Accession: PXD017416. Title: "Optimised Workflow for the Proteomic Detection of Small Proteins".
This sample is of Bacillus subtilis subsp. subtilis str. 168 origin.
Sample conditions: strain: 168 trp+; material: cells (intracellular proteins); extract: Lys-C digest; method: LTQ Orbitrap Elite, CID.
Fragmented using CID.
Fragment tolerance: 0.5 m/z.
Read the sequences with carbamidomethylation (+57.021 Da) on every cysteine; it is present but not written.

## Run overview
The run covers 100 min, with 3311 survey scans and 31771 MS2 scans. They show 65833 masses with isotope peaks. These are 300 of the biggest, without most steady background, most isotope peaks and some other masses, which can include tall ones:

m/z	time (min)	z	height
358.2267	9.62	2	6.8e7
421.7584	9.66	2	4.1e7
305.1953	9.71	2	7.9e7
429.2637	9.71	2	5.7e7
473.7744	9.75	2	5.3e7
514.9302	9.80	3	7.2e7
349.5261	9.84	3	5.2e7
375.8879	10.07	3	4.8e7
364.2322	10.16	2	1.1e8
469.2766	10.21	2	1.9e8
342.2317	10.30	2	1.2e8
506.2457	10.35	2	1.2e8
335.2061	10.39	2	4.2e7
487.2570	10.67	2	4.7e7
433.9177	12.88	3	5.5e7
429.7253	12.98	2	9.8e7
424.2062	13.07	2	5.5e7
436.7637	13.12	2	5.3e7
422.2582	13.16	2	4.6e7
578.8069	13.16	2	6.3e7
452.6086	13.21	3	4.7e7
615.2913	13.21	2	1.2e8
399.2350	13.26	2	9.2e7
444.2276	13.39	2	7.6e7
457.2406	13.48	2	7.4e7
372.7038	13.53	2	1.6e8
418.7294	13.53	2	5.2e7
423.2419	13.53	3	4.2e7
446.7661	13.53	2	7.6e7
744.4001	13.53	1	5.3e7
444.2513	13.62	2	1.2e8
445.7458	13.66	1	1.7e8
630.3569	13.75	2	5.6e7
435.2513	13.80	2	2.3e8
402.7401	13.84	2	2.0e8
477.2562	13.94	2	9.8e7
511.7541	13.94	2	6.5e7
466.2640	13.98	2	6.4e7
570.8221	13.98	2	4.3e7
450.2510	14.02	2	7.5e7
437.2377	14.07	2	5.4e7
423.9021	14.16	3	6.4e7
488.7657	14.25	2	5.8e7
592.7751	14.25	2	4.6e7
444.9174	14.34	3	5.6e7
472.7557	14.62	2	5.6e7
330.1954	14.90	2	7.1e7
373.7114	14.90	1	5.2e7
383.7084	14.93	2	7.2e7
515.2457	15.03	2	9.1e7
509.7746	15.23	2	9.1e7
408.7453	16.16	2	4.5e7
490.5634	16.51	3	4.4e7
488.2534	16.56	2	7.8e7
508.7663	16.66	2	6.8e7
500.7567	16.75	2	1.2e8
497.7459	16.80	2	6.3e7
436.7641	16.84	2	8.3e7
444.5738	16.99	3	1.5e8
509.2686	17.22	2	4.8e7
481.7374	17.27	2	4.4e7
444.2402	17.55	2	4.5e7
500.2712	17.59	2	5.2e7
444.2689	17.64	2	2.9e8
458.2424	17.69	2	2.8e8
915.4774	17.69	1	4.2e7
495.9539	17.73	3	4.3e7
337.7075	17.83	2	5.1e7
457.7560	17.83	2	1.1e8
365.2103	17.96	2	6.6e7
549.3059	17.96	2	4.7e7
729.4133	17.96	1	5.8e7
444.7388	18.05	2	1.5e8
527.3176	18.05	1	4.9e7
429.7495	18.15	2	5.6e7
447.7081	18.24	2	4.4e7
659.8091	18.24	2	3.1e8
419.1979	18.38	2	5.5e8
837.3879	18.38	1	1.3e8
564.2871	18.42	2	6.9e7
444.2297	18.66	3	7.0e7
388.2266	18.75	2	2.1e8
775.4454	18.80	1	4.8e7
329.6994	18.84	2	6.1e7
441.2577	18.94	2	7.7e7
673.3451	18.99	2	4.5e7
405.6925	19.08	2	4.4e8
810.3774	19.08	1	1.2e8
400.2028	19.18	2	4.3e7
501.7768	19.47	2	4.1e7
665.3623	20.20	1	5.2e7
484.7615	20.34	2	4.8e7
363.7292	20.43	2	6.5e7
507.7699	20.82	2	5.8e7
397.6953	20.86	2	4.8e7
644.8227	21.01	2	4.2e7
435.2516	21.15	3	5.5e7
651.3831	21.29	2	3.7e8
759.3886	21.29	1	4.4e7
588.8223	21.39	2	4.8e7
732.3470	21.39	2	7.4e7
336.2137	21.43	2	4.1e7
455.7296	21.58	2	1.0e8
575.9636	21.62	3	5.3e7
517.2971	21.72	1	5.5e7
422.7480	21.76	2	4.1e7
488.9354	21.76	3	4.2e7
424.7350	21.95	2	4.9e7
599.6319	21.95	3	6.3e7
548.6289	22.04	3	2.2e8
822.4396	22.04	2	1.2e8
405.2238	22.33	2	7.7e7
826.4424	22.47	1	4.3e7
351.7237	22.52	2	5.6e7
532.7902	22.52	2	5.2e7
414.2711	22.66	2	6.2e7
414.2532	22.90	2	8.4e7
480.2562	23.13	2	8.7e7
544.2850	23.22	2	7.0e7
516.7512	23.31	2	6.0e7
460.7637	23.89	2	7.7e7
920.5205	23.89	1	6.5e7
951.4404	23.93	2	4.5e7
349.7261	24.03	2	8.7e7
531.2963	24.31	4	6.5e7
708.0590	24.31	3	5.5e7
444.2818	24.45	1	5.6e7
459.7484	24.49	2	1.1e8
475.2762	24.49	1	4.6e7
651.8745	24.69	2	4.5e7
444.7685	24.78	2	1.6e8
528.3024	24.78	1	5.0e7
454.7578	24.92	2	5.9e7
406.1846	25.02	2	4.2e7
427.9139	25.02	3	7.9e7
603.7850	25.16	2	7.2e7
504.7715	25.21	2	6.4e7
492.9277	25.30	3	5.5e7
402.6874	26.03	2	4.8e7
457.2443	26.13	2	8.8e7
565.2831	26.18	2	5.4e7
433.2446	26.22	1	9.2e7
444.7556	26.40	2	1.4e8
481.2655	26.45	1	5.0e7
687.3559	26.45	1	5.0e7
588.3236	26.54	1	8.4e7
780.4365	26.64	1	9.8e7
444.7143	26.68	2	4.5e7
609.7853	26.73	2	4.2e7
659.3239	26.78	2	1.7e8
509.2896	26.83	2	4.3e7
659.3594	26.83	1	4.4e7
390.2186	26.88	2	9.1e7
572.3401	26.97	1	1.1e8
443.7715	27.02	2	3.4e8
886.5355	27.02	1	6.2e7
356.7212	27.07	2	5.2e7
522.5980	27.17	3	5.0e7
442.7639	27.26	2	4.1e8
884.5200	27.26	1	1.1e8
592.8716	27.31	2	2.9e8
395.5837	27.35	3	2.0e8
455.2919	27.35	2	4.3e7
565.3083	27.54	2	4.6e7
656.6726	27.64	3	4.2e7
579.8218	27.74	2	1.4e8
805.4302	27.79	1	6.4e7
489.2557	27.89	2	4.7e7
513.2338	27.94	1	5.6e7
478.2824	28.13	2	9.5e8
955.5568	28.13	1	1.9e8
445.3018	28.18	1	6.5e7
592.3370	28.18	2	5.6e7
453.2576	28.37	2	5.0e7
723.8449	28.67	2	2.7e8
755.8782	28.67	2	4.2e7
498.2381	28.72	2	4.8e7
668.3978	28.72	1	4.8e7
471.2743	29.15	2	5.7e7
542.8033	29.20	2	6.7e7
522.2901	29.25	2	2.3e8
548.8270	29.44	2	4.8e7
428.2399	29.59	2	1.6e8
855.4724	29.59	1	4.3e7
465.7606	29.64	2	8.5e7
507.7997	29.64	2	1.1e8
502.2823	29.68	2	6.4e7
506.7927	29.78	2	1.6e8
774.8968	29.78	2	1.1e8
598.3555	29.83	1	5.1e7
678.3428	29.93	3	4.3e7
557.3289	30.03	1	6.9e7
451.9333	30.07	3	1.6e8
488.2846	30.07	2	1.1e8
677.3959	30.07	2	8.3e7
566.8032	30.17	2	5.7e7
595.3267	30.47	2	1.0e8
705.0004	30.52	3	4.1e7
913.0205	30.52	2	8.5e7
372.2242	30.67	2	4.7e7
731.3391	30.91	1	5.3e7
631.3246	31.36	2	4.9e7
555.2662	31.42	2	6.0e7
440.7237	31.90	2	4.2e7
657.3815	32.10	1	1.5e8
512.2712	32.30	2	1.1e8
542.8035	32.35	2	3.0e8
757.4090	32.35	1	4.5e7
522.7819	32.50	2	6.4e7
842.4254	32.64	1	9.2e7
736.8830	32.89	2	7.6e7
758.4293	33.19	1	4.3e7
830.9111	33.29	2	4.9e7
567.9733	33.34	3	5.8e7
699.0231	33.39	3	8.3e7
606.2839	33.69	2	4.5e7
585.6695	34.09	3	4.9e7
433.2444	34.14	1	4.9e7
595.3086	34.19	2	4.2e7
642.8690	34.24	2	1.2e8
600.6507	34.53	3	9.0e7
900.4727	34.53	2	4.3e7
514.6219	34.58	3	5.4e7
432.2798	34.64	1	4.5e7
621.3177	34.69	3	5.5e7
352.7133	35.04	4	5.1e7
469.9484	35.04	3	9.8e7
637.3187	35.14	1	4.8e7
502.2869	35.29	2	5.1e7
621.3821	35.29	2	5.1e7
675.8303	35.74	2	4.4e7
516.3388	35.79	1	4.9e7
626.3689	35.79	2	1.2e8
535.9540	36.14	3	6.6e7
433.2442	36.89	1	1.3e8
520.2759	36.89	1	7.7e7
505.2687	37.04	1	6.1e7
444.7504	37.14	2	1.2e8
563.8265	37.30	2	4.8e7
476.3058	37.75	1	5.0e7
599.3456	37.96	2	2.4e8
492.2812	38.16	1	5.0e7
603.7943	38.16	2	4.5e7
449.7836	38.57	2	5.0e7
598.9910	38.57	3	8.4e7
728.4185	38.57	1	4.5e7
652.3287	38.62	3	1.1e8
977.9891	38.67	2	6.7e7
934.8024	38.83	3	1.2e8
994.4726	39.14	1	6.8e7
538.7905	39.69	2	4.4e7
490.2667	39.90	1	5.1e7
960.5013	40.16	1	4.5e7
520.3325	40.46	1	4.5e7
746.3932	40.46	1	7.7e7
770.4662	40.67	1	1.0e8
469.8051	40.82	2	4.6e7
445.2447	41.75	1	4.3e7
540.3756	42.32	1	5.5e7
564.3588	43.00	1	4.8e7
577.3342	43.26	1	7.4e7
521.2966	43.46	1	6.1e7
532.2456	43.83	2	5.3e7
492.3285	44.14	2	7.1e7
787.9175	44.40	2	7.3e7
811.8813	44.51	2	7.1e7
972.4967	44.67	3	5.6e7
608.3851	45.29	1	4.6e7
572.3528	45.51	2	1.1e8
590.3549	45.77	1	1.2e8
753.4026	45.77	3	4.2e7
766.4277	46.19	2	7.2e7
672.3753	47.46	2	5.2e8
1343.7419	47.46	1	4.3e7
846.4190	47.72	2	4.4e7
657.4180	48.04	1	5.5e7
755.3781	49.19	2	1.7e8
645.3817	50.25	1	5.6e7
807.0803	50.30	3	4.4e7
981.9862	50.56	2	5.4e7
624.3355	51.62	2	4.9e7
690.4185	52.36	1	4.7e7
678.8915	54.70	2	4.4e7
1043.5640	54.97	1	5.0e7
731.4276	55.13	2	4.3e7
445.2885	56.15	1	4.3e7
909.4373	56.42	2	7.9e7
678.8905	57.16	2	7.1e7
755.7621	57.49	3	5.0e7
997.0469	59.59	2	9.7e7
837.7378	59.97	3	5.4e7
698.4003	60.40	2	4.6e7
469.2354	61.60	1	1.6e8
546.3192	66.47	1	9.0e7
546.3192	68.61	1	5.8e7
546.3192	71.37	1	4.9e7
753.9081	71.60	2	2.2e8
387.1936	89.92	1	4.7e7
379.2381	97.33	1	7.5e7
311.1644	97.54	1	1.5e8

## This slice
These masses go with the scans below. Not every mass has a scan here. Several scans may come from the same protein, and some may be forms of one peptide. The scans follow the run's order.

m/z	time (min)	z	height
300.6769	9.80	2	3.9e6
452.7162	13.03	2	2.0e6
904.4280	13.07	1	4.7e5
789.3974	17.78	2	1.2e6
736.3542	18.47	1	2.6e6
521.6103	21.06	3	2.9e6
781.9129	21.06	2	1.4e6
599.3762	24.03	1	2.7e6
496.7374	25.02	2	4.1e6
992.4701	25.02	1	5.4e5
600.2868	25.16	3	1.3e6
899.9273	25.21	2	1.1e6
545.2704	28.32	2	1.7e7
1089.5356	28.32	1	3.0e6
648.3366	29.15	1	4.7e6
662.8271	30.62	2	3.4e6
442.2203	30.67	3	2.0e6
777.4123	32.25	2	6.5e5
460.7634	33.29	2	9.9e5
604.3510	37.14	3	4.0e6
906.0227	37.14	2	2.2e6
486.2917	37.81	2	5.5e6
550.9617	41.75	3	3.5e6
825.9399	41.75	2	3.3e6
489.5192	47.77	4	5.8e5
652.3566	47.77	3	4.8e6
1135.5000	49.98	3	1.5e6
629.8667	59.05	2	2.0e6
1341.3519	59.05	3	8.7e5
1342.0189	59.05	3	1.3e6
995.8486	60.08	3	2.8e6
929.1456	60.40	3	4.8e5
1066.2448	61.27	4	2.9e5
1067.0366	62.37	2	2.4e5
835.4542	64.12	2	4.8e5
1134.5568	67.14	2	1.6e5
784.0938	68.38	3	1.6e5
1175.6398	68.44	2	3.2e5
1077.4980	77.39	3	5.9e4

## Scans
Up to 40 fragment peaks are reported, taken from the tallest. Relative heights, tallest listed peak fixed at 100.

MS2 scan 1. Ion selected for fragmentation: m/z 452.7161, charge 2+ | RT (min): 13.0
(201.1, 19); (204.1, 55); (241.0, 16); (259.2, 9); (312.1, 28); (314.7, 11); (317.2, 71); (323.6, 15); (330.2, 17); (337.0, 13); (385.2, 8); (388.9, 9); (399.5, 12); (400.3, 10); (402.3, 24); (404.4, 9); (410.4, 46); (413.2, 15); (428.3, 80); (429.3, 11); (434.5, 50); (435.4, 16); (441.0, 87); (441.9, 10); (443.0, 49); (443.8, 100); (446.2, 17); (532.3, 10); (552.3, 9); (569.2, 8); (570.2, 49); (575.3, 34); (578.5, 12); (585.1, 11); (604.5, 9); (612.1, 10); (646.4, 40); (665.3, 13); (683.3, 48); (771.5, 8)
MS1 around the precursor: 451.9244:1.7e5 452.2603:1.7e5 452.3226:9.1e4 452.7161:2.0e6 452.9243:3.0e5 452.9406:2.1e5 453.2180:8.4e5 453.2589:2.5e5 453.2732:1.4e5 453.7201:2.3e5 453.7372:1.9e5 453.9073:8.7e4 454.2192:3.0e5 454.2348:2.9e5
Assigned peaks: 204.1 [y2 +GK], 317.2 [y3 +L], 446.2 [y4 +E], 575.3 [y5 +E], 646.4 [y6 +A], 259.2 [b2 +EE], 330.2 [b3 +A], 241.0 [b2-H2O], 312.1 [b3-H2O], 570.2 [b5-H2O], 683.3 [b6-H2O], 443.8 [precursor-H2O 2+]
Peptide: EEAEELGK
Probability: 0.99

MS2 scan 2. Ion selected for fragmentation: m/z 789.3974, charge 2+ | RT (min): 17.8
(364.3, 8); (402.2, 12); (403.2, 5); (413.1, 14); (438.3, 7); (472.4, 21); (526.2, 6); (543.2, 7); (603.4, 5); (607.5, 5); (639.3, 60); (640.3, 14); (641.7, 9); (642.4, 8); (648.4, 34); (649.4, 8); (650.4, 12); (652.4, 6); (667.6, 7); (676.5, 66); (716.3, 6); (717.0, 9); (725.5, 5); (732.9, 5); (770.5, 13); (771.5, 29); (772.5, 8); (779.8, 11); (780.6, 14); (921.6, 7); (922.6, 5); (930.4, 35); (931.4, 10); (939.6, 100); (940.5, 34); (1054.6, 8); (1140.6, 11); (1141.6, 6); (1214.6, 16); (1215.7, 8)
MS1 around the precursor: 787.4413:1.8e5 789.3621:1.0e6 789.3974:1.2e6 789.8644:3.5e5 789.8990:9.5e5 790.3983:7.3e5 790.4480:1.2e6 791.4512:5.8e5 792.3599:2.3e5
Assigned peaks: 438.3 [y3 +YQK], 648.4 [y5 +PI], 939.6 [y8 +PGH], 1054.6 [y9 +D], 1214.6 [y10 +C], 676.5 [y11 2+ +H], 732.9 [y12 2+ +L], 364.3 [b3 +LLH], 639.3 [b5 +CD], 930.4 [b8 +PGH], 1140.6 [b10 +PI], 652.4 [b11 2+ +Y], 921.6 [y8-H2O], 780.6 [precursor-H2O 2+], 640.3 [b5 isotope], 649.4 [y5 isotope], 931.4 [b8 isotope], 940.5 [y8 isotope], 1141.6 [b10 isotope], 1215.7 [y10 isotope]
Peptide: LLHCDPGHPIYQK
Probability: 0.99

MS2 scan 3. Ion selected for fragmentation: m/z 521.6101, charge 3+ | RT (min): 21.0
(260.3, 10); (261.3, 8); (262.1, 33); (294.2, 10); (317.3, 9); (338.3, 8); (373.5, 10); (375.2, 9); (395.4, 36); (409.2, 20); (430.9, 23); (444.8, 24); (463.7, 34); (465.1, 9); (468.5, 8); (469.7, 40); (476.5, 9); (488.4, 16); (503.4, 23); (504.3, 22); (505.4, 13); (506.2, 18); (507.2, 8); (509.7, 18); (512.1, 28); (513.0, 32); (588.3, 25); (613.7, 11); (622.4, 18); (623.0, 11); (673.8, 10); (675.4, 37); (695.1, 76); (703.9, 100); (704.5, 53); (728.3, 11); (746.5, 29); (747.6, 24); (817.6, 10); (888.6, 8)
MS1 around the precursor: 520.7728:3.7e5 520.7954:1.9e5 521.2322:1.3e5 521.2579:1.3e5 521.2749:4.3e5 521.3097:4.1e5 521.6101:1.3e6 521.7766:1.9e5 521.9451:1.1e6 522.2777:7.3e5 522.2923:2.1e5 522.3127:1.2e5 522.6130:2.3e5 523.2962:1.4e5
Assigned peaks: 588.3 [y6], 675.4 [y7 +S], 338.3 [y7 2+], 746.5 [y8 +A], 622.4 [y12 2+], 703.9 [y13 2+ +Y], 469.7 [y13 3+], 817.6 [b7], 409.2 [b7 2+], 888.6 [b8 +A], 444.8 [b8 2+]
Peptide: GVYIREVASGSPAEK
Probability: 0.90

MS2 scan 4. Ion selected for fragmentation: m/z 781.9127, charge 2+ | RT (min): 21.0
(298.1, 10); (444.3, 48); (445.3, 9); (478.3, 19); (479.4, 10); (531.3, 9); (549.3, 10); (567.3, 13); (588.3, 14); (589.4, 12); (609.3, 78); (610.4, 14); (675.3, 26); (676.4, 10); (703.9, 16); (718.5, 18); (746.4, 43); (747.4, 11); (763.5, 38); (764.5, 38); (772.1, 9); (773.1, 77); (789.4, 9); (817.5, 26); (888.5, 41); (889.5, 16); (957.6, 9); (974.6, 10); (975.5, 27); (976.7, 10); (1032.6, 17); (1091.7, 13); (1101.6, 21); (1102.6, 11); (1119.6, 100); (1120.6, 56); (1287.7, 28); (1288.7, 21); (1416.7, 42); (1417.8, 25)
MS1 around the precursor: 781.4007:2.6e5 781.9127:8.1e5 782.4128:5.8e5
The same neutral mass as scan 3, in a different charge state and at about the same time. Recurring here: scan 3's b7, b8, y6, y7, y8 and y13 2+.
Assigned peaks: 444.3 [y4], 531.3 [y5 +S], 588.3 [y6 +G], 675.3 [y7 +S], 746.4 [y8 +A], 974.6 [y10 +EV], 703.9 [y13 2+ +YIR], 589.4 [b5], 718.5 [b6 +E], 817.5 [b7 +V], 888.5 [b8 +A], 975.5 [b9 +S], 1032.6 [b10 +G], 1119.6 [b11 +S], 609.3 [b12 2+ +P], 1287.7 [b13 +A], 1416.7 [b14 +E], 957.6 [b9-H2O], 1101.6 [b11-H2O], 773.1 [precursor-H2O 2+], 445.3 [y4 isotope], 676.4 [y7 isotope], 747.4 [y8 isotope], 889.5 [b8 isotope], 976.7 [b9 isotope], 1102.6 [b11-H2O isotope], 1120.6 [b11 isotope], 1288.7 [b13 isotope], 1417.8 [b14 isotope]
Peptide: GVYIREVASGSPAEK
Probability: 0.99

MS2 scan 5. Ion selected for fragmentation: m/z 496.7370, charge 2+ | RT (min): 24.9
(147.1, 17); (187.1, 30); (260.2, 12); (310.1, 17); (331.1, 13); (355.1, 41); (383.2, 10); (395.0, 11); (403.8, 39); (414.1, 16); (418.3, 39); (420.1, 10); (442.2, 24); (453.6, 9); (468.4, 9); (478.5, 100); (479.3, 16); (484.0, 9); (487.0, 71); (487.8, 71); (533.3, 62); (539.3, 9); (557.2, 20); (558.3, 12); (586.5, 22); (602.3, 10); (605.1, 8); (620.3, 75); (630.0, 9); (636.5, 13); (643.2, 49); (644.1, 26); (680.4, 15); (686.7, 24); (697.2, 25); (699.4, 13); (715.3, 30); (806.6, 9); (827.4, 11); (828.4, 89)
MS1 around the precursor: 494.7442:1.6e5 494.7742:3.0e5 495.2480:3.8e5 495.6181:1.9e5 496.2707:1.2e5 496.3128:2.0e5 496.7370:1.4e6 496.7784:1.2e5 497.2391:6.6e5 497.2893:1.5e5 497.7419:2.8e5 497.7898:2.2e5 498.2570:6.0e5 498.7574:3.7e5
Assigned peaks: 147.1 [y1 +K], 260.2 [y2 +I], 331.1 [y3 +A], 418.3 [y4 +S], 533.3 [y5 +D], 620.3 [y6 +S], 403.8 [y7 2+ +W], 187.1 [b2 +EG], 602.3 [y6-H2O], 355.1 [b3-H2O], 442.2 [b4-H2O], 557.2 [b5-H2O], 715.3 [b7-H2O], 828.4 [b8-H2O]
Peptide: EGWSDSAIK
Probability: 0.99

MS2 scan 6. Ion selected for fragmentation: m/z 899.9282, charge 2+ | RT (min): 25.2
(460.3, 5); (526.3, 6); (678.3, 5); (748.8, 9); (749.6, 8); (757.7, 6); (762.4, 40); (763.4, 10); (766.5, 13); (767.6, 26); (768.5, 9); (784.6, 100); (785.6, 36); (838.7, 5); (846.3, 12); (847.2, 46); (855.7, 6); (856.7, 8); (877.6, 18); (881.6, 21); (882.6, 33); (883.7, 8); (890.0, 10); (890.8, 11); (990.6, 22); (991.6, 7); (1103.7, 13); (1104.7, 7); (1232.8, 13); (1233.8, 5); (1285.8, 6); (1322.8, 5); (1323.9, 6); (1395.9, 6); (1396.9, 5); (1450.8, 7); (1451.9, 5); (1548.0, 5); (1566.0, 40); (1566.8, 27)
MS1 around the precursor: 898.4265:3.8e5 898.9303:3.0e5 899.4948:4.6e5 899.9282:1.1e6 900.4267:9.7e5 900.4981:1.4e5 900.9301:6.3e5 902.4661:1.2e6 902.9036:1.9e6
Assigned peaks: 762.4 [y6], 877.6 [y7 +D], 990.6 [y8 +L], 1103.7 [y9 +I], 1232.8 [y10 +E], 1395.9 [y11 +Y], 748.8 [y12 2+ +T], 856.7 [y14 2+ +SQ], 1322.8 [b11], 1450.8 [b12 +Q], 1566.0 [b13 +D], 460.3 [y4-NH3], 678.3 [b6-H2O], 1548.0 [b13-H2O], 890.8 [precursor-H2O 2+], 763.4 [y6 isotope], 991.6 [y8 isotope], 1104.7 [y9 isotope], 1233.8 [y10 isotope], 1396.9 [y11 isotope], 1451.9 [b12 isotope], 1566.8 [b13 isotope]
Peptide: SSQTYEILDREQDSK
Probability: 0.99

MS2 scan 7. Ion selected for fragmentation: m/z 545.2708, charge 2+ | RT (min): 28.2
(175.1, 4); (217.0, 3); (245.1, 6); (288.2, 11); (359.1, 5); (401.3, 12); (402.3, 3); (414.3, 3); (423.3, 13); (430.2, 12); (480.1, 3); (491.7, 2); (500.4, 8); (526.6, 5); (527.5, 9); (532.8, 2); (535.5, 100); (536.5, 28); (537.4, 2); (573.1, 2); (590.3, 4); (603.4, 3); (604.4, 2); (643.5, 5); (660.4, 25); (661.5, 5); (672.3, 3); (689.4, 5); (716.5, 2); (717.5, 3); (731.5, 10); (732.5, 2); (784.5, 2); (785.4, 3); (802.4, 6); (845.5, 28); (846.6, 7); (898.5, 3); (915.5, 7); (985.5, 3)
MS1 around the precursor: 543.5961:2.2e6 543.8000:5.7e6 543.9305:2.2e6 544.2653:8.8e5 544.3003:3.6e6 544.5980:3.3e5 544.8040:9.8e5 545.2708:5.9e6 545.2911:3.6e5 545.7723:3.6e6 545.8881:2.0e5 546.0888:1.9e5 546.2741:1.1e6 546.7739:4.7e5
Assigned peaks: 175.1 [y1 +R], 288.2 [y2 +I], 401.3 [y3 +I], 500.4 [y4 +V], 660.4 [y5 +C], 731.5 [y6 +A], 845.5 [y7 +N], 423.3 [y7 2+], 245.1 [b2 +DE], 359.1 [b3 +N], 430.2 [b4 +A], 590.3 [b5 +C], 689.4 [b6 +V], 802.4 [b7 +I], 915.5 [b8 +I], 643.5 [y5-NH3], 573.1 [b5-NH3], 672.3 [b6-NH3], 784.5 [b7-H2O], 785.4 [b7-NH3], 898.5 [b8-NH3], 217.0 [a2], 661.5 [y5 isotope], 732.5 [y6 isotope], 846.6 [y7 isotope]
Peptide: DENACVIIR
Probability: 0.99

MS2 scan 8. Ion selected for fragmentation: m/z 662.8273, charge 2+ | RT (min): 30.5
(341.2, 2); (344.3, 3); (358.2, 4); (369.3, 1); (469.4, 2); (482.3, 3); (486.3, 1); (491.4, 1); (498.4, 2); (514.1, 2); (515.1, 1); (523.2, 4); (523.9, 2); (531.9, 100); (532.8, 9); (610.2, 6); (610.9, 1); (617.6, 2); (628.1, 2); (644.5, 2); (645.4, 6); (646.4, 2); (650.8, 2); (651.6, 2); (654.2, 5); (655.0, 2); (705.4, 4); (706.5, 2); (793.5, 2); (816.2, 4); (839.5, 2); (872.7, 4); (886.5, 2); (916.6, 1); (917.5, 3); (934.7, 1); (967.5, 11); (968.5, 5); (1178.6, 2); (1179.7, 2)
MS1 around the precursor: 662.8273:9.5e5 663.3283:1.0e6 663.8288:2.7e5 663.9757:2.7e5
Assigned peaks: 486.3 [y4], 531.9 [y8 2+], 967.5 [b7], 1178.6 [b9 +PN], 514.1 [b4-H2O], 968.5 [b7 isotope], 1179.7 [b9 isotope]
Peptide: FDIRFCQPNK
Probability: 0.99

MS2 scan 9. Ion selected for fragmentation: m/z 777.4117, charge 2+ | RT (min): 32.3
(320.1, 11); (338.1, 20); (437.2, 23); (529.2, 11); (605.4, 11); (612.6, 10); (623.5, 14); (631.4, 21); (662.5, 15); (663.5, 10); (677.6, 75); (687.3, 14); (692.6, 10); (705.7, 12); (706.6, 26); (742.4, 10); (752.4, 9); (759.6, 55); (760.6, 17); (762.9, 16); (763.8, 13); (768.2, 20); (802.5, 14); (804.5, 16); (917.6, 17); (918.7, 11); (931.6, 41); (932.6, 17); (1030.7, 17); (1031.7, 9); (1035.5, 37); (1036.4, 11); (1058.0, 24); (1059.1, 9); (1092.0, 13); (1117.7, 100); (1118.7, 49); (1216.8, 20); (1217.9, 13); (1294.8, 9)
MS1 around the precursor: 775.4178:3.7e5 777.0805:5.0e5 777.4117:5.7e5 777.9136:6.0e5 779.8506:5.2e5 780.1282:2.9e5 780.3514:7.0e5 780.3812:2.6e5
Assigned peaks: 687.3 [y6], 802.5 [y7 +D], 931.6 [y8 +E], 1030.7 [y9 +V], 1117.7 [y10 +S], 1216.8 [y11 +V], 677.6 [y12 2+ +H], 338.1 [b3 +AEH], 437.2 [b4 +V], 623.5 [b6 +SV], 752.4 [b7 +E], 1294.8 [b12], 320.1 [b3-H2O], 605.4 [b6-H2O], 932.6 [y8 isotope], 1031.7 [y9 isotope], 1118.7 [y10 isotope], 1217.9 [y11 isotope]
Peptide: AEHVSVEDVNTIIK
Probability: 0.99

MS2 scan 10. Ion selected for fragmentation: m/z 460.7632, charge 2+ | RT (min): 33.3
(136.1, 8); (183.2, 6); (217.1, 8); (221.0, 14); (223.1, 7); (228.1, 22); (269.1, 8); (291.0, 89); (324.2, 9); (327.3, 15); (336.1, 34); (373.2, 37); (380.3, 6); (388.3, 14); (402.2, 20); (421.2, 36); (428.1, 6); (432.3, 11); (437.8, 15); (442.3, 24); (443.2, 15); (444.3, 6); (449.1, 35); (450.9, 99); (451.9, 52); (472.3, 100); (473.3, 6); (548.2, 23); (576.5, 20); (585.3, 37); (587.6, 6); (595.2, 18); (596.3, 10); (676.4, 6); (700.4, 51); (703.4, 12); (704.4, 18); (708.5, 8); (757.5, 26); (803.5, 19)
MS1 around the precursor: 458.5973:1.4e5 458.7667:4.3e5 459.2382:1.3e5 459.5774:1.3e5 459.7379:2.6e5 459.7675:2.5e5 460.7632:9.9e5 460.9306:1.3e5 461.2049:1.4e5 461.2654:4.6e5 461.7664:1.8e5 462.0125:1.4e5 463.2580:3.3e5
Assigned peaks: 217.1 [y2 +VV], 373.2 [y3 +R], 472.3 [y4 +V], 585.3 [y5 +I], 700.4 [y6 +D], 757.5 [y7 +G], 221.0 [b2 +YG], 336.1 [b3 +D], 449.1 [b4 +I], 548.2 [b5 +V], 704.4 [b6 +R], 803.5 [b7 +V], 402.2 [b7 2+], 676.4 [a6], 473.3 [y4 isotope]
Peptide: YGDIVRVV
Probability: 0.99

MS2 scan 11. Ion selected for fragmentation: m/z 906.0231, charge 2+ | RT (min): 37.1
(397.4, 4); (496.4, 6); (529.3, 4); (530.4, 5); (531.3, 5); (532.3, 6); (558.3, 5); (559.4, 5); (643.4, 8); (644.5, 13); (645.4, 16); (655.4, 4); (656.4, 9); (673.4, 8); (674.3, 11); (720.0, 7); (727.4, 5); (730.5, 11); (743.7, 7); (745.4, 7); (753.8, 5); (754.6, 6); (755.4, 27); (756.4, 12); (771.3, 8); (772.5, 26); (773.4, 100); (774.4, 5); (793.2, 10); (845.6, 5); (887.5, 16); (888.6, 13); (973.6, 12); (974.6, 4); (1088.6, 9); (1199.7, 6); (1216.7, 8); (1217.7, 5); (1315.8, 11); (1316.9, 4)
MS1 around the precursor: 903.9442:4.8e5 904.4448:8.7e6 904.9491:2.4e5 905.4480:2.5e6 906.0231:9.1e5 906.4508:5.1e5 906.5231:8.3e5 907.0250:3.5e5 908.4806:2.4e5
Assigned peaks: 529.3 [y4], 643.4 [y5 +N], 730.5 [y6 +S], 845.6 [y7 +D], 973.6 [y8 +Q], 1088.6 [y9 +D], 1216.7 [y10 +Q], 1315.8 [y11 +V], 743.7 [y13 2+ +AV], 793.2 [y14 2+ +V], 397.4 [b4], 496.4 [b5 +V], 720.0 [b13 2+], 1199.7 [y10-NH3], 974.6 [y8 isotope], 1217.7 [y10 isotope], 1316.9 [y11 isotope]
Peptide: LIVAVVQDQDSNRLLK
Probability: 0.99

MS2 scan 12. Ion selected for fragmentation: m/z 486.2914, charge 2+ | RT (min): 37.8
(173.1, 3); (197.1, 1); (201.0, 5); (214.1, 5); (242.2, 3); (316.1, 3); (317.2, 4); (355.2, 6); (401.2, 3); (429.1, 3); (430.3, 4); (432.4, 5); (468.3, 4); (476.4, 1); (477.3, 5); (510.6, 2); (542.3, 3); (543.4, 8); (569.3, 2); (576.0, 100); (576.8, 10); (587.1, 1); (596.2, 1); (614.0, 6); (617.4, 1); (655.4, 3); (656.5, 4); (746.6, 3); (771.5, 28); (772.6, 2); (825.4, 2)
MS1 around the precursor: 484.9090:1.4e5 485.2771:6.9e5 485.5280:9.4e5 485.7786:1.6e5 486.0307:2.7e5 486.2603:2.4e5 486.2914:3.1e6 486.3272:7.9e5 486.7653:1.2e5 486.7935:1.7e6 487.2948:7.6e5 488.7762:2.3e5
Assigned peaks: 317.2 [y3 +GLK], 430.3 [y4 +I], 543.4 [y5 +I], 656.5 [y6 +I], 771.5 [y7 +D], 201.0 [b2 +AE], 316.1 [b3 +D], 429.1 [b4 +I], 542.3 [b5 +I], 655.4 [b6 +I], 825.4 [b8 +GL], 242.2 [y2-H2O], 173.1 [a2], 401.2 [a4], 477.3 [precursor-H2O 2+], 772.6 [y7 isotope]
Peptide: AEDIIIGLK
Probability: 0.99

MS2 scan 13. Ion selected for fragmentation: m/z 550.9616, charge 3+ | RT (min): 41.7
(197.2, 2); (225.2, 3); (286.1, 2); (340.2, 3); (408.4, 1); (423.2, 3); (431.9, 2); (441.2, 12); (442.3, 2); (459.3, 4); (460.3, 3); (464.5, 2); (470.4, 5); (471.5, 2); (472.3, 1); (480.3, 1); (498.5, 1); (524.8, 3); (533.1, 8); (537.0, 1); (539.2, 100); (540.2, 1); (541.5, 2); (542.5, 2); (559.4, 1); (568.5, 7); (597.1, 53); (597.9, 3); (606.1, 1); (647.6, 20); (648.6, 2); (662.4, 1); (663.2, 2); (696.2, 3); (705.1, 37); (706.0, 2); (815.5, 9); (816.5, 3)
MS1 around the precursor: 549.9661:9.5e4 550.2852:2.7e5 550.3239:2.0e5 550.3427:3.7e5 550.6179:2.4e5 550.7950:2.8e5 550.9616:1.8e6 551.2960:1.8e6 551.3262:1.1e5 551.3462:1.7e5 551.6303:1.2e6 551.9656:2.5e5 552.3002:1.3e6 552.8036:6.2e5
Assigned peaks: 524.8 [y8 2+], 568.5 [y9 2+ +S], 597.1 [y10 2+ +G], 647.6 [y11 2+ +T], 705.1 [y12 2+ +D], 470.4 [y12 3+], 459.3 [b4], 225.2 [b2-H2O], 340.2 [b3-H2O], 441.2 [b4-H2O], 442.3 [b4-H2O isotope]
Peptide: EIDTGSELRNILYK
Probability: 0.99

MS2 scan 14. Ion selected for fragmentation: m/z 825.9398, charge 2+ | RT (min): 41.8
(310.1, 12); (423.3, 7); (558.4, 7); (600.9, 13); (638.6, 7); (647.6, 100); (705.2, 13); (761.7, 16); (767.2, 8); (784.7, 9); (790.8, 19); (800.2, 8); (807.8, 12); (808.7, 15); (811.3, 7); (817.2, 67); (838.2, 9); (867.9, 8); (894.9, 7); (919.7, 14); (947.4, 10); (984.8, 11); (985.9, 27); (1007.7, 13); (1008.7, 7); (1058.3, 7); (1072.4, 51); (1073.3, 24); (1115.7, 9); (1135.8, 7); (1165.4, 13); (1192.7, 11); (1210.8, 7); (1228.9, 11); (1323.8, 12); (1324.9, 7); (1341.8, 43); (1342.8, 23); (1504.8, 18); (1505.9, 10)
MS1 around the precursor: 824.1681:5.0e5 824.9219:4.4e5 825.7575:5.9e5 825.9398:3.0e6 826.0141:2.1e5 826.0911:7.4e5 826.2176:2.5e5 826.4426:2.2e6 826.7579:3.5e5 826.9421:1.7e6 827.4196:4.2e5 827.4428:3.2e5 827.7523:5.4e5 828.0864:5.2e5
Assigned peaks: 310.1 [y2 +YK], 423.3 [y3 +L], 919.7 [y7], 1135.8 [y9 +SE], 1192.7 [y10 +G], 647.6 [y11 2+ +T], 705.2 [y12 2+ +D], 761.7 [y13 2+ +I], 1115.7 [b10], 558.4 [b10 2+], 1341.8 [b12 +IL], 1504.8 [b13 +Y], 638.6 [y11-H2O 2+], 1210.8 [b11-H2O], 1323.8 [b12-H2O], 817.2 [precursor-H2O 2+], 1342.8 [b12 isotope], 1505.9 [b13 isotope]
Peptide: EIDTGSELRNILYK
Probability: 0.99

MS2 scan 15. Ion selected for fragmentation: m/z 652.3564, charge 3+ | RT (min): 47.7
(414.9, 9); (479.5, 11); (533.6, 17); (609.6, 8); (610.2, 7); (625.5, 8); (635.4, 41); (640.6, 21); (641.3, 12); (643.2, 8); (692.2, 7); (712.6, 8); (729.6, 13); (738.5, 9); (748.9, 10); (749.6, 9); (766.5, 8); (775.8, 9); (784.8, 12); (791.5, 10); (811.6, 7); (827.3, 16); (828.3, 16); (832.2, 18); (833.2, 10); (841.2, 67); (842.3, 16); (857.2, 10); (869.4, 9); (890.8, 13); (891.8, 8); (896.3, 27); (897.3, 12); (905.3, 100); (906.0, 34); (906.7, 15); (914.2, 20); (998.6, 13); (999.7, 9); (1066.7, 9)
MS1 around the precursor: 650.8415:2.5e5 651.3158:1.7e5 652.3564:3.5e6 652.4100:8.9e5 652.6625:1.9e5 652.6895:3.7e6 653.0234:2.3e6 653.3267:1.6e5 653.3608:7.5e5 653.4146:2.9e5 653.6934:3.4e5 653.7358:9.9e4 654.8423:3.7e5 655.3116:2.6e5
Assigned peaks: 729.6 [y6], 414.9 [y7 2+ +V], 479.5 [y8 2+ +E], 533.6 [y13 3+], 857.2 [y14 2+ +D], 609.6 [y15 3+ +I], 643.2 [b5], 869.4 [b7 +LL], 998.6 [b8 +E], 748.9 [b12 2+], 784.8 [b13 2+ +A], 841.2 [b14 2+ +L], 905.3 [b15 2+ +Q], 811.6 [y7-NH3], 738.5 [b6-H2O], 832.2 [b14-H2O 2+], 896.3 [b15-H2O 2+], 999.7 [b8 isotope]
Peptide: EIDRELLEEVNRALQK
Probability: 0.99

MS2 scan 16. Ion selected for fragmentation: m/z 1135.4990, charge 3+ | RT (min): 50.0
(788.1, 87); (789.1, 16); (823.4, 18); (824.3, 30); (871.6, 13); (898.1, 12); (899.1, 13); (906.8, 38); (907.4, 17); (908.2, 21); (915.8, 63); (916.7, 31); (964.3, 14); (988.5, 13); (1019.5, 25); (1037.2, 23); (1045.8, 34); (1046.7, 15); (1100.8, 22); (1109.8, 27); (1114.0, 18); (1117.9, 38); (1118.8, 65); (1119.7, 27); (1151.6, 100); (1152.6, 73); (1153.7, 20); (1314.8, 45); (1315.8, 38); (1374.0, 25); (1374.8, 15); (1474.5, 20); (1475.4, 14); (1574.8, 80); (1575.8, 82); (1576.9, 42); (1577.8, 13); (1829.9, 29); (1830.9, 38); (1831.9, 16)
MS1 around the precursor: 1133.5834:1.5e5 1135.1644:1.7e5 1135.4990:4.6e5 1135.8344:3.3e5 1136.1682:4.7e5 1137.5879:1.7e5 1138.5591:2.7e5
Assigned peaks: 1151.6 [y9], 1314.8 [y10 +Y], 1574.8 [y12 +PY], 788.1 [y12 2+], 823.4 [y13 2+ +A], 988.5 [y16 2+ +LSE], 1045.8 [y17 2+ +D], 1474.5 [y24 2+], 1830.9 [b16], 871.6 [b15-H2O 2+], 1315.8 [y10 isotope], 1575.8 [y12 isotope], 1831.9 [b16 isotope]
Peptide: NENVSNPMQ(deam)HYDLSEAPYYPDDLQSYWK
Probability: 0.25
Other possibilities: NENVSNPMQHYDLSEAPYYPDDLQSYWK with an M+1 precursor, probability 0.25; NENVSN(deam)PMQHYDLSEAPYYPDDLQSYWK, probability 0.15; N(deam)ENVSNPMQHYDLSEAPYYPDDLQSYWK, probability 0.05

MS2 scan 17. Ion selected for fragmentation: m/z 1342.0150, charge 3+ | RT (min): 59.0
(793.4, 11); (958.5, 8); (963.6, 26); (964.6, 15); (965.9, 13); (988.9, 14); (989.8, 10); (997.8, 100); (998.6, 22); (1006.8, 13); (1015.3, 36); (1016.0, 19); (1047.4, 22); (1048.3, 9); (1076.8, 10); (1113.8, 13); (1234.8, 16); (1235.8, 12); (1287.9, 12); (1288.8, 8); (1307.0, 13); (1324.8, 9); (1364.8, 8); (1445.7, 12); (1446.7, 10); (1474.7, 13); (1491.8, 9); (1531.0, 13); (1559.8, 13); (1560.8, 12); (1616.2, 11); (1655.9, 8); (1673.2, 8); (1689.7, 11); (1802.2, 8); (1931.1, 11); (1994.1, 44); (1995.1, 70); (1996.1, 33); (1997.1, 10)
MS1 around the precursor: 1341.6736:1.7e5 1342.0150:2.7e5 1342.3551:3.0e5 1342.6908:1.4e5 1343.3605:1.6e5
Assigned peaks: 793.4 [y7], 963.6 [y9 +GL], 1076.8 [y10 +L], 1234.8 [y12 +GT], 1491.8 [y14 +QE], 1995.1 [y18], 997.8 [y18 2+], 1047.4 [y19 2+ +V], 958.5 [b8], 1445.7 [b13], 1931.1 [b17], 965.9 [b17 2+], 1559.8 [b28 2+], 1616.2 [b29 2+ +L], 1689.7 [b30 2+ +F], 1655.9 [b15-H2O], 1006.8 [b18-H2O 2+], 1015.3 [b18 2+ or b9], 1474.7 [b26 2+ or y14-NH3], 964.6 [y9 isotope], 1235.8 [y12 isotope], 1446.7 [b13 isotope], 1996.1 [y18 isotope]
Peptide: GQIER(cit)PYIGVSMLDLEQVPQN(deam)YQEGTLGLFGSQLNK
Probability: 0.20
Other possibilities: GQIER(cit)PYIGVSMLDLEQVPQ(deam)NYQEGTLGLFGSQLNK, probability 0.20; GQIERPYIGVSMLDLEQ(deam)VPQNYQEGTLGLFGSQLNK with an M+1 precursor, probability 0.15; GQIERPYIGVSMLDLEQVPQ(deam)NYQEGTLGLFGSQLNK with an M+1 precursor, probability 0.10

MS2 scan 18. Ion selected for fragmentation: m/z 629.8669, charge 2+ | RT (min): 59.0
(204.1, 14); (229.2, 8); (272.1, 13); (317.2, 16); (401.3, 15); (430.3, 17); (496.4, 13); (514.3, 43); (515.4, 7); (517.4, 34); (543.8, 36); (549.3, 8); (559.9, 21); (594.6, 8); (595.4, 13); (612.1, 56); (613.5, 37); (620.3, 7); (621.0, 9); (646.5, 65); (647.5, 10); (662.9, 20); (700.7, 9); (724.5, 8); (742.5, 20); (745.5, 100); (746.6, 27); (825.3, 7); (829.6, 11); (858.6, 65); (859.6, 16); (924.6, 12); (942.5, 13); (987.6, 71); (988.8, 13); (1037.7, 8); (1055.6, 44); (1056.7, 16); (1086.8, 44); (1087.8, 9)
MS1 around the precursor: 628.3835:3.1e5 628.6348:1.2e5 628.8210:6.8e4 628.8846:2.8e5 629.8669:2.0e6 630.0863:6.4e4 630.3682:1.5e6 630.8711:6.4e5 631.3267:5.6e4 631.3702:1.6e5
Assigned peaks: 204.1 [y2 +GK], 317.2 [y3 +L], 430.3 [y4 +L], 517.4 [y5 +S], 646.5 [y6 +E], 745.5 [y7 +V], 858.6 [y8 +L], 987.6 [y9 +E], 1086.8 [y10 +V], 543.8 [y10 2+], 272.1 [b3 +TAV], 401.3 [b4 +E], 514.3 [b5 +L], 613.5 [b6 +V], 742.5 [b7 +E], 942.5 [b9 +SL], 1055.6 [b10 +L], 496.4 [b5-H2O], 595.4 [b6-H2O], 724.5 [b7-H2O], 924.6 [b9-H2O], 621.0 [precursor-H2O 2+], 515.4 [b5 isotope], 647.5 [y6 isotope], 746.6 [y7 isotope], 859.6 [y8 isotope], 988.8 [y9 isotope], 1056.7 [b10 isotope], 1087.8 [y10 isotope]
Peptide: TAVELVESLLGK
Probability: 0.99

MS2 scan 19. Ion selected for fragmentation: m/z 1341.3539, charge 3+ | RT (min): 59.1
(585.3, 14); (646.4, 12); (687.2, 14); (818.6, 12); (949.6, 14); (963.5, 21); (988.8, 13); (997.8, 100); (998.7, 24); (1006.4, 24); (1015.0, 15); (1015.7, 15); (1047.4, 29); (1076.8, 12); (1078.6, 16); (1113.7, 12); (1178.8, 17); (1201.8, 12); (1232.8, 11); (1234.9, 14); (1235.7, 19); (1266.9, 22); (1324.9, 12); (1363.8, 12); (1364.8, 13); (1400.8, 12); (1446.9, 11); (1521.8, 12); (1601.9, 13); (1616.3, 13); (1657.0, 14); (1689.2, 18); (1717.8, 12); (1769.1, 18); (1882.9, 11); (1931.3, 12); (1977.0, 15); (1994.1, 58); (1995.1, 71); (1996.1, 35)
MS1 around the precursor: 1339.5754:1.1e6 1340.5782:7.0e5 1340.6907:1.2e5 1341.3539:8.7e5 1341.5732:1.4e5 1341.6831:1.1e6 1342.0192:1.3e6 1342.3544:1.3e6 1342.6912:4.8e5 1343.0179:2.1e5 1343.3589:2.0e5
Assigned peaks: 646.4 [y6], 963.5 [y9 +GLF], 1076.8 [y10 +L], 1234.9 [y12 +GT], 1363.8 [y13 +E], 1769.1 [y16 +NYQ], 1994.1 [y18 +PQ], 997.8 [y18 2+], 1047.4 [y19 2+ +V], 1113.7 [b10], 1689.2 [b30 2+], 1717.8 [b31 2+ +G], 1977.0 [y18-NH3], 988.8 [y18-H2O 2+], 1006.4 [b18-H2O 2+], 1995.1 [y18 isotope]
Peptide: GQIERPYIGVSMLDLEQVPQNYQEGTLGLFGSQLNK
Probability: 0.90

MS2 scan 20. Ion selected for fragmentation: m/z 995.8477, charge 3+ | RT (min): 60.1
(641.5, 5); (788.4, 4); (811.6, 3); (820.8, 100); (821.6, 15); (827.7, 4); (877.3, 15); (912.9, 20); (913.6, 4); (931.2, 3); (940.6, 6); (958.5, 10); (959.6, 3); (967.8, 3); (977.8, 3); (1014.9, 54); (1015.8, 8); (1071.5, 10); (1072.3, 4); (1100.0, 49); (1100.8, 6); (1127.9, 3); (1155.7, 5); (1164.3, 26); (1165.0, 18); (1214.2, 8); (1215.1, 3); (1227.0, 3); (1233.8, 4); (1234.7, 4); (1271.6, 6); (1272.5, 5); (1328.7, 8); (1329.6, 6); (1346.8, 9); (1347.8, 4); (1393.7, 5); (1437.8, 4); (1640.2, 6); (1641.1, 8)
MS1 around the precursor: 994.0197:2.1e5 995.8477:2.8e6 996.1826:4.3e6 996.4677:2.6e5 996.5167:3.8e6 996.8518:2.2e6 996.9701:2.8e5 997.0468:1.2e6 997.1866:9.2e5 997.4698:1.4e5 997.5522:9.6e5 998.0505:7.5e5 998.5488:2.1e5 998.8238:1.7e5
Assigned peaks: 1127.9 [y10], 1227.0 [y11 +V], 1640.2 [y15], 820.8 [y15 2+], 877.3 [y16 2+ +I], 912.9 [y17 2+ +A], 1014.9 [y19 2+ +GF], 1071.5 [y20 2+ +I], 1100.0 [y21 2+ +G], 1164.3 [y22 2+ +E], 1214.2 [y23 2+ +V], 1271.6 [y24 2+ +D], 788.4 [b7], 958.5 [b9 +GI], 1233.8 [b12 +GFA], 1346.8 [b13 +I], 811.6 [y15-H2O 2+], 641.5 [b6-H2O], 940.6 [b9-H2O], 959.6 [b9 isotope], 1234.7 [b12 isotope], 1347.8 [b13 isotope]
Peptide: ISEDDVEGIGFAIPSNDVKPIAEELLSK
Probability: 0.90

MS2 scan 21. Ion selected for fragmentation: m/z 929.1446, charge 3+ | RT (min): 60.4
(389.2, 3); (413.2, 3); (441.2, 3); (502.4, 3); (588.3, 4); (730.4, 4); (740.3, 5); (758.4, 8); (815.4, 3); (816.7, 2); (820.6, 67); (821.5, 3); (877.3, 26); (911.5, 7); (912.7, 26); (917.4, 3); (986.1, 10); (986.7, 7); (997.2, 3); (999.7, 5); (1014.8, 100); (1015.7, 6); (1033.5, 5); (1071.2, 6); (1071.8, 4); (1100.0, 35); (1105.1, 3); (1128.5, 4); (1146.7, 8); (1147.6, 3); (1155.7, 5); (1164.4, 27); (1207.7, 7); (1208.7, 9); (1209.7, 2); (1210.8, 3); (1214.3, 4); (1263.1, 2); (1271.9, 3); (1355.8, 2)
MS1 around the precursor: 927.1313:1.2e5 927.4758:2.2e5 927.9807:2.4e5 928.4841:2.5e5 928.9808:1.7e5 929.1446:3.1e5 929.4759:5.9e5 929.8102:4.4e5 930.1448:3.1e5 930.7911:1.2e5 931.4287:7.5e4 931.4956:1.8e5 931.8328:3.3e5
Compared with scan 20, the neutral mass is about 200.11 Da lighter. Recurring here: scan 20's y15 2+, y16 2+, y17 2+, y19 2+, y20 2+, y21 2+ and y22 2+. Shifted by that mass: scan 20's b7 to 588.3 (b5 here), b9 to 758.4 (b7 here), b12 to 1033.5 (b10 here), b13 to 1146.7 (b11 here).
Assigned peaks: 999.7 [y9], 820.6 [y15 2+], 877.3 [y16 2+ +I], 912.7 [y17 2+ +A], 986.1 [y18 2+ +F], 1014.8 [y19 2+ +G], 1071.2 [y20 2+ +I], 1100.0 [y21 2+ +G], 1164.4 [y22 2+ +E], 588.3 [b5], 758.4 [b7 +GI], 815.4 [b8 +G], 1033.5 [b10 +FA], 1146.7 [b11 +I], 1208.7 [y11-H2O], 441.2 [b4-H2O], 740.3 [b7-H2O], 730.4 [a7], 1147.6 [b11 isotope], 1209.7 [y11-H2O isotope]
Peptide: EDDVEGIGFAIPSNDVKPIAEELLSK
Probability: 0.90

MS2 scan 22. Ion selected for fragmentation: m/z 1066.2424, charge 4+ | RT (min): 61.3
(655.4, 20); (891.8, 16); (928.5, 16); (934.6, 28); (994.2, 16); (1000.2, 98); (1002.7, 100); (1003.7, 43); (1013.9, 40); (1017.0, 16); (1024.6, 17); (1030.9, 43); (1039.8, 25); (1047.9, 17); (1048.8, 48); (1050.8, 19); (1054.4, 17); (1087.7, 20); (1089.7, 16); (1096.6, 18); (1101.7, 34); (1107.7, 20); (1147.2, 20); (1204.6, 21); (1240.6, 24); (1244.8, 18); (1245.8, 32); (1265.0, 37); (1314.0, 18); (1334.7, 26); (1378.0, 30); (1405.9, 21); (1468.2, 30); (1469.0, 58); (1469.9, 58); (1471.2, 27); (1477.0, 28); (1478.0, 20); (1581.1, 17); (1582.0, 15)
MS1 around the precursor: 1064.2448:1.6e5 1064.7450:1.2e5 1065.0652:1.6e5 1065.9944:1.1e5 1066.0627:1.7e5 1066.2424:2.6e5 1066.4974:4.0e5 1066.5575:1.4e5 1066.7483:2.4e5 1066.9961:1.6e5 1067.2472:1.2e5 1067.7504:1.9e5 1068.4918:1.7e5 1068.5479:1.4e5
Assigned peaks: 1002.7 [y8], 1101.7 [y9 +V], 1265.0 [y10 +Y], 1096.6 [b20 2+], 1147.2 [b21 2+ +T], 1204.6 [b22 2+ +D], 1240.6 [b23 2+ +A], 1314.0 [b24 2+ +F], 1334.7 [b35 3+], 1087.7 [b20-H2O 2+ or b29 3+], 1003.7 [y8 isotope]
Peptide: ETAAEHDITQ(deam)PIFVDSDHALTDAFENEYVPAYYVFDK
Probability: 0.40
Other possibilities: ETAAEHDITQPIFVDSDHALTDAFENEYVPAYYVFDK with an M+1 precursor, probability 0.20; ETAAEHDITQPIFVDSDHALTDAFEN(deam)EYVPAYYVFDK, probability 0.10

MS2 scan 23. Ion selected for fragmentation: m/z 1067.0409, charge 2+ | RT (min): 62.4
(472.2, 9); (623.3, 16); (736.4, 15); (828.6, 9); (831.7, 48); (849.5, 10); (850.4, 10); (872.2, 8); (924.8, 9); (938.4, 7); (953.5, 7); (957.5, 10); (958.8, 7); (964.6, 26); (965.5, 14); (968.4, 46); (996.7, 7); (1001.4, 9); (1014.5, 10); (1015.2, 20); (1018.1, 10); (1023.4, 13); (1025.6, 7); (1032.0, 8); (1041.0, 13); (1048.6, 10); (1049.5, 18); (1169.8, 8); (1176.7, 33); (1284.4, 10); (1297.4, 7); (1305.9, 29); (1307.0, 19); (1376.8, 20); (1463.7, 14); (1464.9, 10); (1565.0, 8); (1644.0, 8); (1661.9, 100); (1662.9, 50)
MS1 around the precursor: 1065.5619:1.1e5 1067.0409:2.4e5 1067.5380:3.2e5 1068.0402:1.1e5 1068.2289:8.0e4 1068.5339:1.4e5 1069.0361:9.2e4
Assigned peaks: 623.3 [y5], 736.4 [y6 +L], 849.5 [y7 +L], 964.6 [y8 +D], 1176.7 [y10 +IV], 1305.9 [y11 +E], 1376.8 [y12 +A], 1463.7 [y13 +S], 1565.0 [y14 +T], 1661.9 [y15 +P], 831.7 [y15 2+], 924.8 [y17 2+ +GE], 968.4 [y18 2+ +S], 472.2 [b5], 828.6 [b9], 957.5 [b10 +E], 1169.8 [b12 +IV], 1644.0 [y15-H2O], 965.5 [y8 isotope], 1307.0 [y11 isotope], 1662.9 [y15 isotope]
Peptide: VVSGEPTSAEIVDLLEDTMK
Probability: 0.99

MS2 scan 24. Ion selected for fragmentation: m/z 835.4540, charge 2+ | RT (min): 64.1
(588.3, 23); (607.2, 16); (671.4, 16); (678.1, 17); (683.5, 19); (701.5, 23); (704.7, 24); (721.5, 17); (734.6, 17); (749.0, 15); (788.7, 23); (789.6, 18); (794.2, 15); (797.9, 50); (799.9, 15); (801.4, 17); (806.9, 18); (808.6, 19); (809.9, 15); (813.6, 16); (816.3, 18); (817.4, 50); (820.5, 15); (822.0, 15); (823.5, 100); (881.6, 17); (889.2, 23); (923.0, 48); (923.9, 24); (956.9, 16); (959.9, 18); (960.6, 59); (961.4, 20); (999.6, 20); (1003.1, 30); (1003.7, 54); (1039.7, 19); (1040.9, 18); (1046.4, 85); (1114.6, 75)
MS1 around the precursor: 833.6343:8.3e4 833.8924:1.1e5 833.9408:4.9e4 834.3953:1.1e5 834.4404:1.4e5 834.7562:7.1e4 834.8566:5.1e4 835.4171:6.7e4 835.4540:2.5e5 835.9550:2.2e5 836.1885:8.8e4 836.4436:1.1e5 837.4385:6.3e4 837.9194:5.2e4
Assigned peaks: 999.6 [y10], 1114.6 [y11 +D], 671.4 [b6], 881.6 [b8 +PI], 1039.7 [b10 +GT]
Peptide: IDITIDPIGTLSNQIG
Probability: 0.90

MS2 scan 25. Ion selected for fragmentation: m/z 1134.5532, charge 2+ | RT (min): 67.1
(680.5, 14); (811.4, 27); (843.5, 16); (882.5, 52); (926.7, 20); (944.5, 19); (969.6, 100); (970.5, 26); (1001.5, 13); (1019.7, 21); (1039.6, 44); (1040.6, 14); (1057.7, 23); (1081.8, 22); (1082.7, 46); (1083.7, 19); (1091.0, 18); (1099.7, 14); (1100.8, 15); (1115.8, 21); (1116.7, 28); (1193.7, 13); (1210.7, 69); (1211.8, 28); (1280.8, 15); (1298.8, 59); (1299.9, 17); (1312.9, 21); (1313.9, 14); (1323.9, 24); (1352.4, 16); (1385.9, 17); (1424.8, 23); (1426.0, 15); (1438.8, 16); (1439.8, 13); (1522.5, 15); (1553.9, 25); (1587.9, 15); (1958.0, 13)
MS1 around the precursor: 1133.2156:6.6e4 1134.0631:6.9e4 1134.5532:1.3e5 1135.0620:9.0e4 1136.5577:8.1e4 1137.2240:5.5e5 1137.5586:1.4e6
Assigned peaks: 680.5 [y5], 811.4 [y6 +M], 882.5 [y7 +A], 969.6 [y8 +S], 1082.7 [y9 +L], 1210.7 [y10 +Q], 1323.9 [y11 +L], 1424.8 [y12 +T], 1553.9 [y13 +E], 843.5 [b7], 944.5 [b8 +T], 1057.7 [b9 +L], 1298.8 [b11 +QL], 1385.9 [b12 +S], 1587.9 [b14 +AM], 1958.0 [b17 +QEI], 1193.7 [y10-NH3], 1039.6 [b9-H2O], 1280.8 [b11-H2O], 1438.8 [b13-H2O], 970.5 [y8 isotope], 1040.6 [b9-H2O isotope], 1083.7 [y9 isotope], 1211.8 [y10 isotope], 1299.9 [b11 isotope], 1426.0 [y12 isotope]
Peptide: DVEQELETLQLSAMQEIYK with an M+1 precursor
Probability: 0.90

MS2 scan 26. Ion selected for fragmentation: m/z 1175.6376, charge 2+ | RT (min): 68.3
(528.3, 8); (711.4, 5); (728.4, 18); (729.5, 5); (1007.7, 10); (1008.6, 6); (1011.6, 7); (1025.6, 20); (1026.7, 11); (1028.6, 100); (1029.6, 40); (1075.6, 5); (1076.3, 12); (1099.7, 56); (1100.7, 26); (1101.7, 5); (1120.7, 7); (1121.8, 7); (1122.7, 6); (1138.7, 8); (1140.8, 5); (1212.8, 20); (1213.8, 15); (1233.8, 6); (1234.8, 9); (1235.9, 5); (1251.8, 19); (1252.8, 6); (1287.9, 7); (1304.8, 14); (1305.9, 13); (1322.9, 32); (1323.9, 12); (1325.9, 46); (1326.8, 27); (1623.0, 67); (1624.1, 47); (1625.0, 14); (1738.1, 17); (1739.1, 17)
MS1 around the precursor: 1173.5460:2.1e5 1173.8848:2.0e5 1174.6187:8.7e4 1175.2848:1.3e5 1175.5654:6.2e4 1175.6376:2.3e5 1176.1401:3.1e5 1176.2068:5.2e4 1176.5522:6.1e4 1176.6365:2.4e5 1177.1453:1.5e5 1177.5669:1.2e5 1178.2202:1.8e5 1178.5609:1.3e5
Assigned peaks: 1028.6 [y8], 1099.7 [y9 +A], 1212.8 [y10 +L], 1325.9 [y11 +L], 1623.0 [y14 +PSI], 1738.1 [y15 +D], 1075.6 [y19 2+], 728.4 [b7], 1025.6 [b10 +PSI], 1138.7 [b11 +L], 1251.8 [b12 +L], 1322.9 [b13 +A], 711.4 [b7-NH3], 1007.7 [b10-H2O], 1120.7 [b11-H2O], 1121.8 [b11-NH3], 1233.8 [b12-H2O], 1234.8 [b12-NH3], 1304.8 [b13-H2O], 729.5 [b7 isotope], 1026.7 [b10 isotope], 1029.6 [y8 isotope], 1100.7 [y9 isotope], 1213.8 [y10 isotope], 1235.9 [b12-NH3 isotope], 1252.8 [b12 isotope], 1305.9 [b13-H2O isotope], 1323.9 [b13 isotope], 1326.8 [y11 isotope], 1624.1 [y14 isotope], 1739.1 [y15 isotope]
Peptide: TVQGNLDPSILLAPWEVIEQK
Probability: 0.90

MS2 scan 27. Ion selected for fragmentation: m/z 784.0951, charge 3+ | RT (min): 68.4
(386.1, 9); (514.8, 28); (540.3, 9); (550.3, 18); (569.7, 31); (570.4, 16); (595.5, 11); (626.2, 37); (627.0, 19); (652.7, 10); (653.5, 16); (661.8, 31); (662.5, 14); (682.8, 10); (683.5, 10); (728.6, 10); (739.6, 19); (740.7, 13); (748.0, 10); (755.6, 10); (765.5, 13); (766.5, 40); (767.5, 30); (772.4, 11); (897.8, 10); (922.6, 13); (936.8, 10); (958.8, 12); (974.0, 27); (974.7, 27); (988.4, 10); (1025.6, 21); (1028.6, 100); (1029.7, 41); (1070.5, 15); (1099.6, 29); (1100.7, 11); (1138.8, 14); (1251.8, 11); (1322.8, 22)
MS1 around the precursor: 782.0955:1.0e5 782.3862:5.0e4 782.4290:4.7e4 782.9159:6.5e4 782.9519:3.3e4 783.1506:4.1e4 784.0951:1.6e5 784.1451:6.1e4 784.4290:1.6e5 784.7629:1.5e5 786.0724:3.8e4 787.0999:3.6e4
The same neutral mass as scan 26, in a different charge state and at about the same time. Shared peaks include scan 26's b10, b12, b13, y8 and y9.
Assigned peaks: 1028.6 [y8], 514.8 [y8 2+], 1099.6 [y9 +A], 550.3 [y9 2+], 1025.6 [b10], 569.7 [b11 2+ +L], 1251.8 [b12 +L], 626.2 [b12 2+], 1322.8 [b13 +A], 661.8 [b13 2+], 974.0 [b18 2+ or y17-H2O 2+], 1029.7 [y8 isotope], 1100.7 [y9 isotope]
Peptide: TVQGNLDPSILLAPWEVIEQK
Probability: 0.90

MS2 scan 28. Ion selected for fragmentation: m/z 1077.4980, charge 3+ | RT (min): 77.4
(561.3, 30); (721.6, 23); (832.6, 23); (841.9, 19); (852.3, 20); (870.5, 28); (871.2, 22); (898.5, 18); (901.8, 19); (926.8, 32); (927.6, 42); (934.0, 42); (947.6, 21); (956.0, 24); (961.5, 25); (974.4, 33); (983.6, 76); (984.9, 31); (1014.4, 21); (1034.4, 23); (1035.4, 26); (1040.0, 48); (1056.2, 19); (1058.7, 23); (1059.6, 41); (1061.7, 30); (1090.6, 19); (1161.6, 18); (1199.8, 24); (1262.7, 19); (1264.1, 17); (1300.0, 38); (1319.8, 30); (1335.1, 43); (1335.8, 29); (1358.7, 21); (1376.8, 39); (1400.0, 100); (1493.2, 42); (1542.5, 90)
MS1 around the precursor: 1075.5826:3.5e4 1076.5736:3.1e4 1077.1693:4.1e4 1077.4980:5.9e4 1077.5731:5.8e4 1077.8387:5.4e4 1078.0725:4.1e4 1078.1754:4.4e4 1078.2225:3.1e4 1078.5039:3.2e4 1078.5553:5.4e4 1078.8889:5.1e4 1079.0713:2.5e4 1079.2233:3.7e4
Assigned peaks: -
Peptide: unassigned

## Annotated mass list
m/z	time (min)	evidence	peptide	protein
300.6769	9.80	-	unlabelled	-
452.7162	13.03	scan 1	EEAEELGK	parC
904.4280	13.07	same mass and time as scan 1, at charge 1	EEAEELGK	parC
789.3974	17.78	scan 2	LLHCDPGHPIYQK	tenA
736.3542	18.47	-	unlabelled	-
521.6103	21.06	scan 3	GVYIREVASGSPAEK	htrA
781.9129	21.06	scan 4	GVYIREVASGSPAEK	htrA
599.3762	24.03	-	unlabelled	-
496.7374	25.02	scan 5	EGWSDSAIK	tenA
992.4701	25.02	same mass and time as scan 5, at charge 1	EGWSDSAIK	tenA
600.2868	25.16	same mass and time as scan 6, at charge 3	SSQTYEILDREQDSK	yocK
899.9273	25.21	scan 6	SSQTYEILDREQDSK	yocK
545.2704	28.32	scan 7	DENACVIIR	rplN
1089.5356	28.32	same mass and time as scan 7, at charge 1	DENACVIIR	rplN
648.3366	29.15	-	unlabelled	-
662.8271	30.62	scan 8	FDIRFCQPNK	luxS
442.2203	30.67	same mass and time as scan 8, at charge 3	FDIRFCQPNK	luxS
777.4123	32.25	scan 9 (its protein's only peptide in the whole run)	AEHVSVEDVNTIIK	yqzD (rests on one peptide)
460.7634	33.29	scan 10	YGDIVRVV	alaS
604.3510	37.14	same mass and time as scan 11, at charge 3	LIVAVVQDQDSNRLLK	darA
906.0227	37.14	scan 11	LIVAVVQDQDSNRLLK	darA
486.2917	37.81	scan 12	AEDIIIGLK	htrA
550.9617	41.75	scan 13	EIDTGSELRNILYK	htrA
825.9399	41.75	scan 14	EIDTGSELRNILYK	htrA
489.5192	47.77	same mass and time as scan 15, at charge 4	EIDRELLEEVNRALQK	yocK
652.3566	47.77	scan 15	EIDRELLEEVNRALQK	yocK
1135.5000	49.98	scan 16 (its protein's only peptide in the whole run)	NENVSNPMQ(deam)HYDLSEAPYYPDDLQSYWK (only a guess)	yxbC, if the peptide is right (rests on one peptide)
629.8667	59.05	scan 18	TAVELVESLLGK	rocF
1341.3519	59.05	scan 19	GQIERPYIGVSMLDLEQVPQNYQEGTLGLFGSQLNK	htrA
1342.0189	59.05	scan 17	GQIER(cit)PYIGVSMLDLEQVPQN(deam)YQEGTLGLFGSQLNK (only a guess)	htrA, if the peptide is right
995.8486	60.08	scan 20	ISEDDVEGIGFAIPSNDVKPIAEELLSK	htrA
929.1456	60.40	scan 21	EDDVEGIGFAIPSNDVKPIAEELLSK	htrA
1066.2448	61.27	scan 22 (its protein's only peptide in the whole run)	ETAAEHDITQ(deam)PIFVDSDHALTDAFENEYVPAYYVFDK (only a guess)	ykuV, if the peptide is right (rests on one peptide)
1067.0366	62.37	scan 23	VVSGEPTSAEIVDLLEDTMK	luxS
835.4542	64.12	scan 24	IDITIDPIGTLSNQIG	yisK
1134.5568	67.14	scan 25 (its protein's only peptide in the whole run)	DVEQELETLQLSAMQEIYK with an M+1 precursor	yqzD (rests on one peptide)
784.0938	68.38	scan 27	TVQGNLDPSILLAPWEVIEQK	hemE
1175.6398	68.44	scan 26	TVQGNLDPSILLAPWEVIEQK	hemE
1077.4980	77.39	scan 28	unlabelled	-

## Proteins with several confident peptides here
- Scans 2 and 5: 2 peptides of Aminopyrimidine aminohydrolase (tenA, P25052). These scans cover residues 146-158 and 216-224 of its 236 residues.
- Scans 3, 4, 12, 13, 14, 19, 20 and 21: 6 peptides of Serine protease Do-like HtrA (htrA, O34358). These scans cover residues 309-387, 392-400 and 403-416 of its 449 residues. Scan 17 may belong here too.
- Scans 6 and 15: 2 peptides of General stress protein 16O (yocK, P80872). These scans cover residues 65-80 and 149-163 of its 163 residues.
- Scans 8 and 23: 2 peptides of S-ribosylhomocysteine lyase (luxS, O34667). These scans cover residues 36-45 and 91-110 of its 157 residues.
- Scans 9 and 25: 2 peptides of Uncharacterized protein YqzD (yqzD, O32022). These scans cover residues 28-46 and 97-110 of its 117 residues.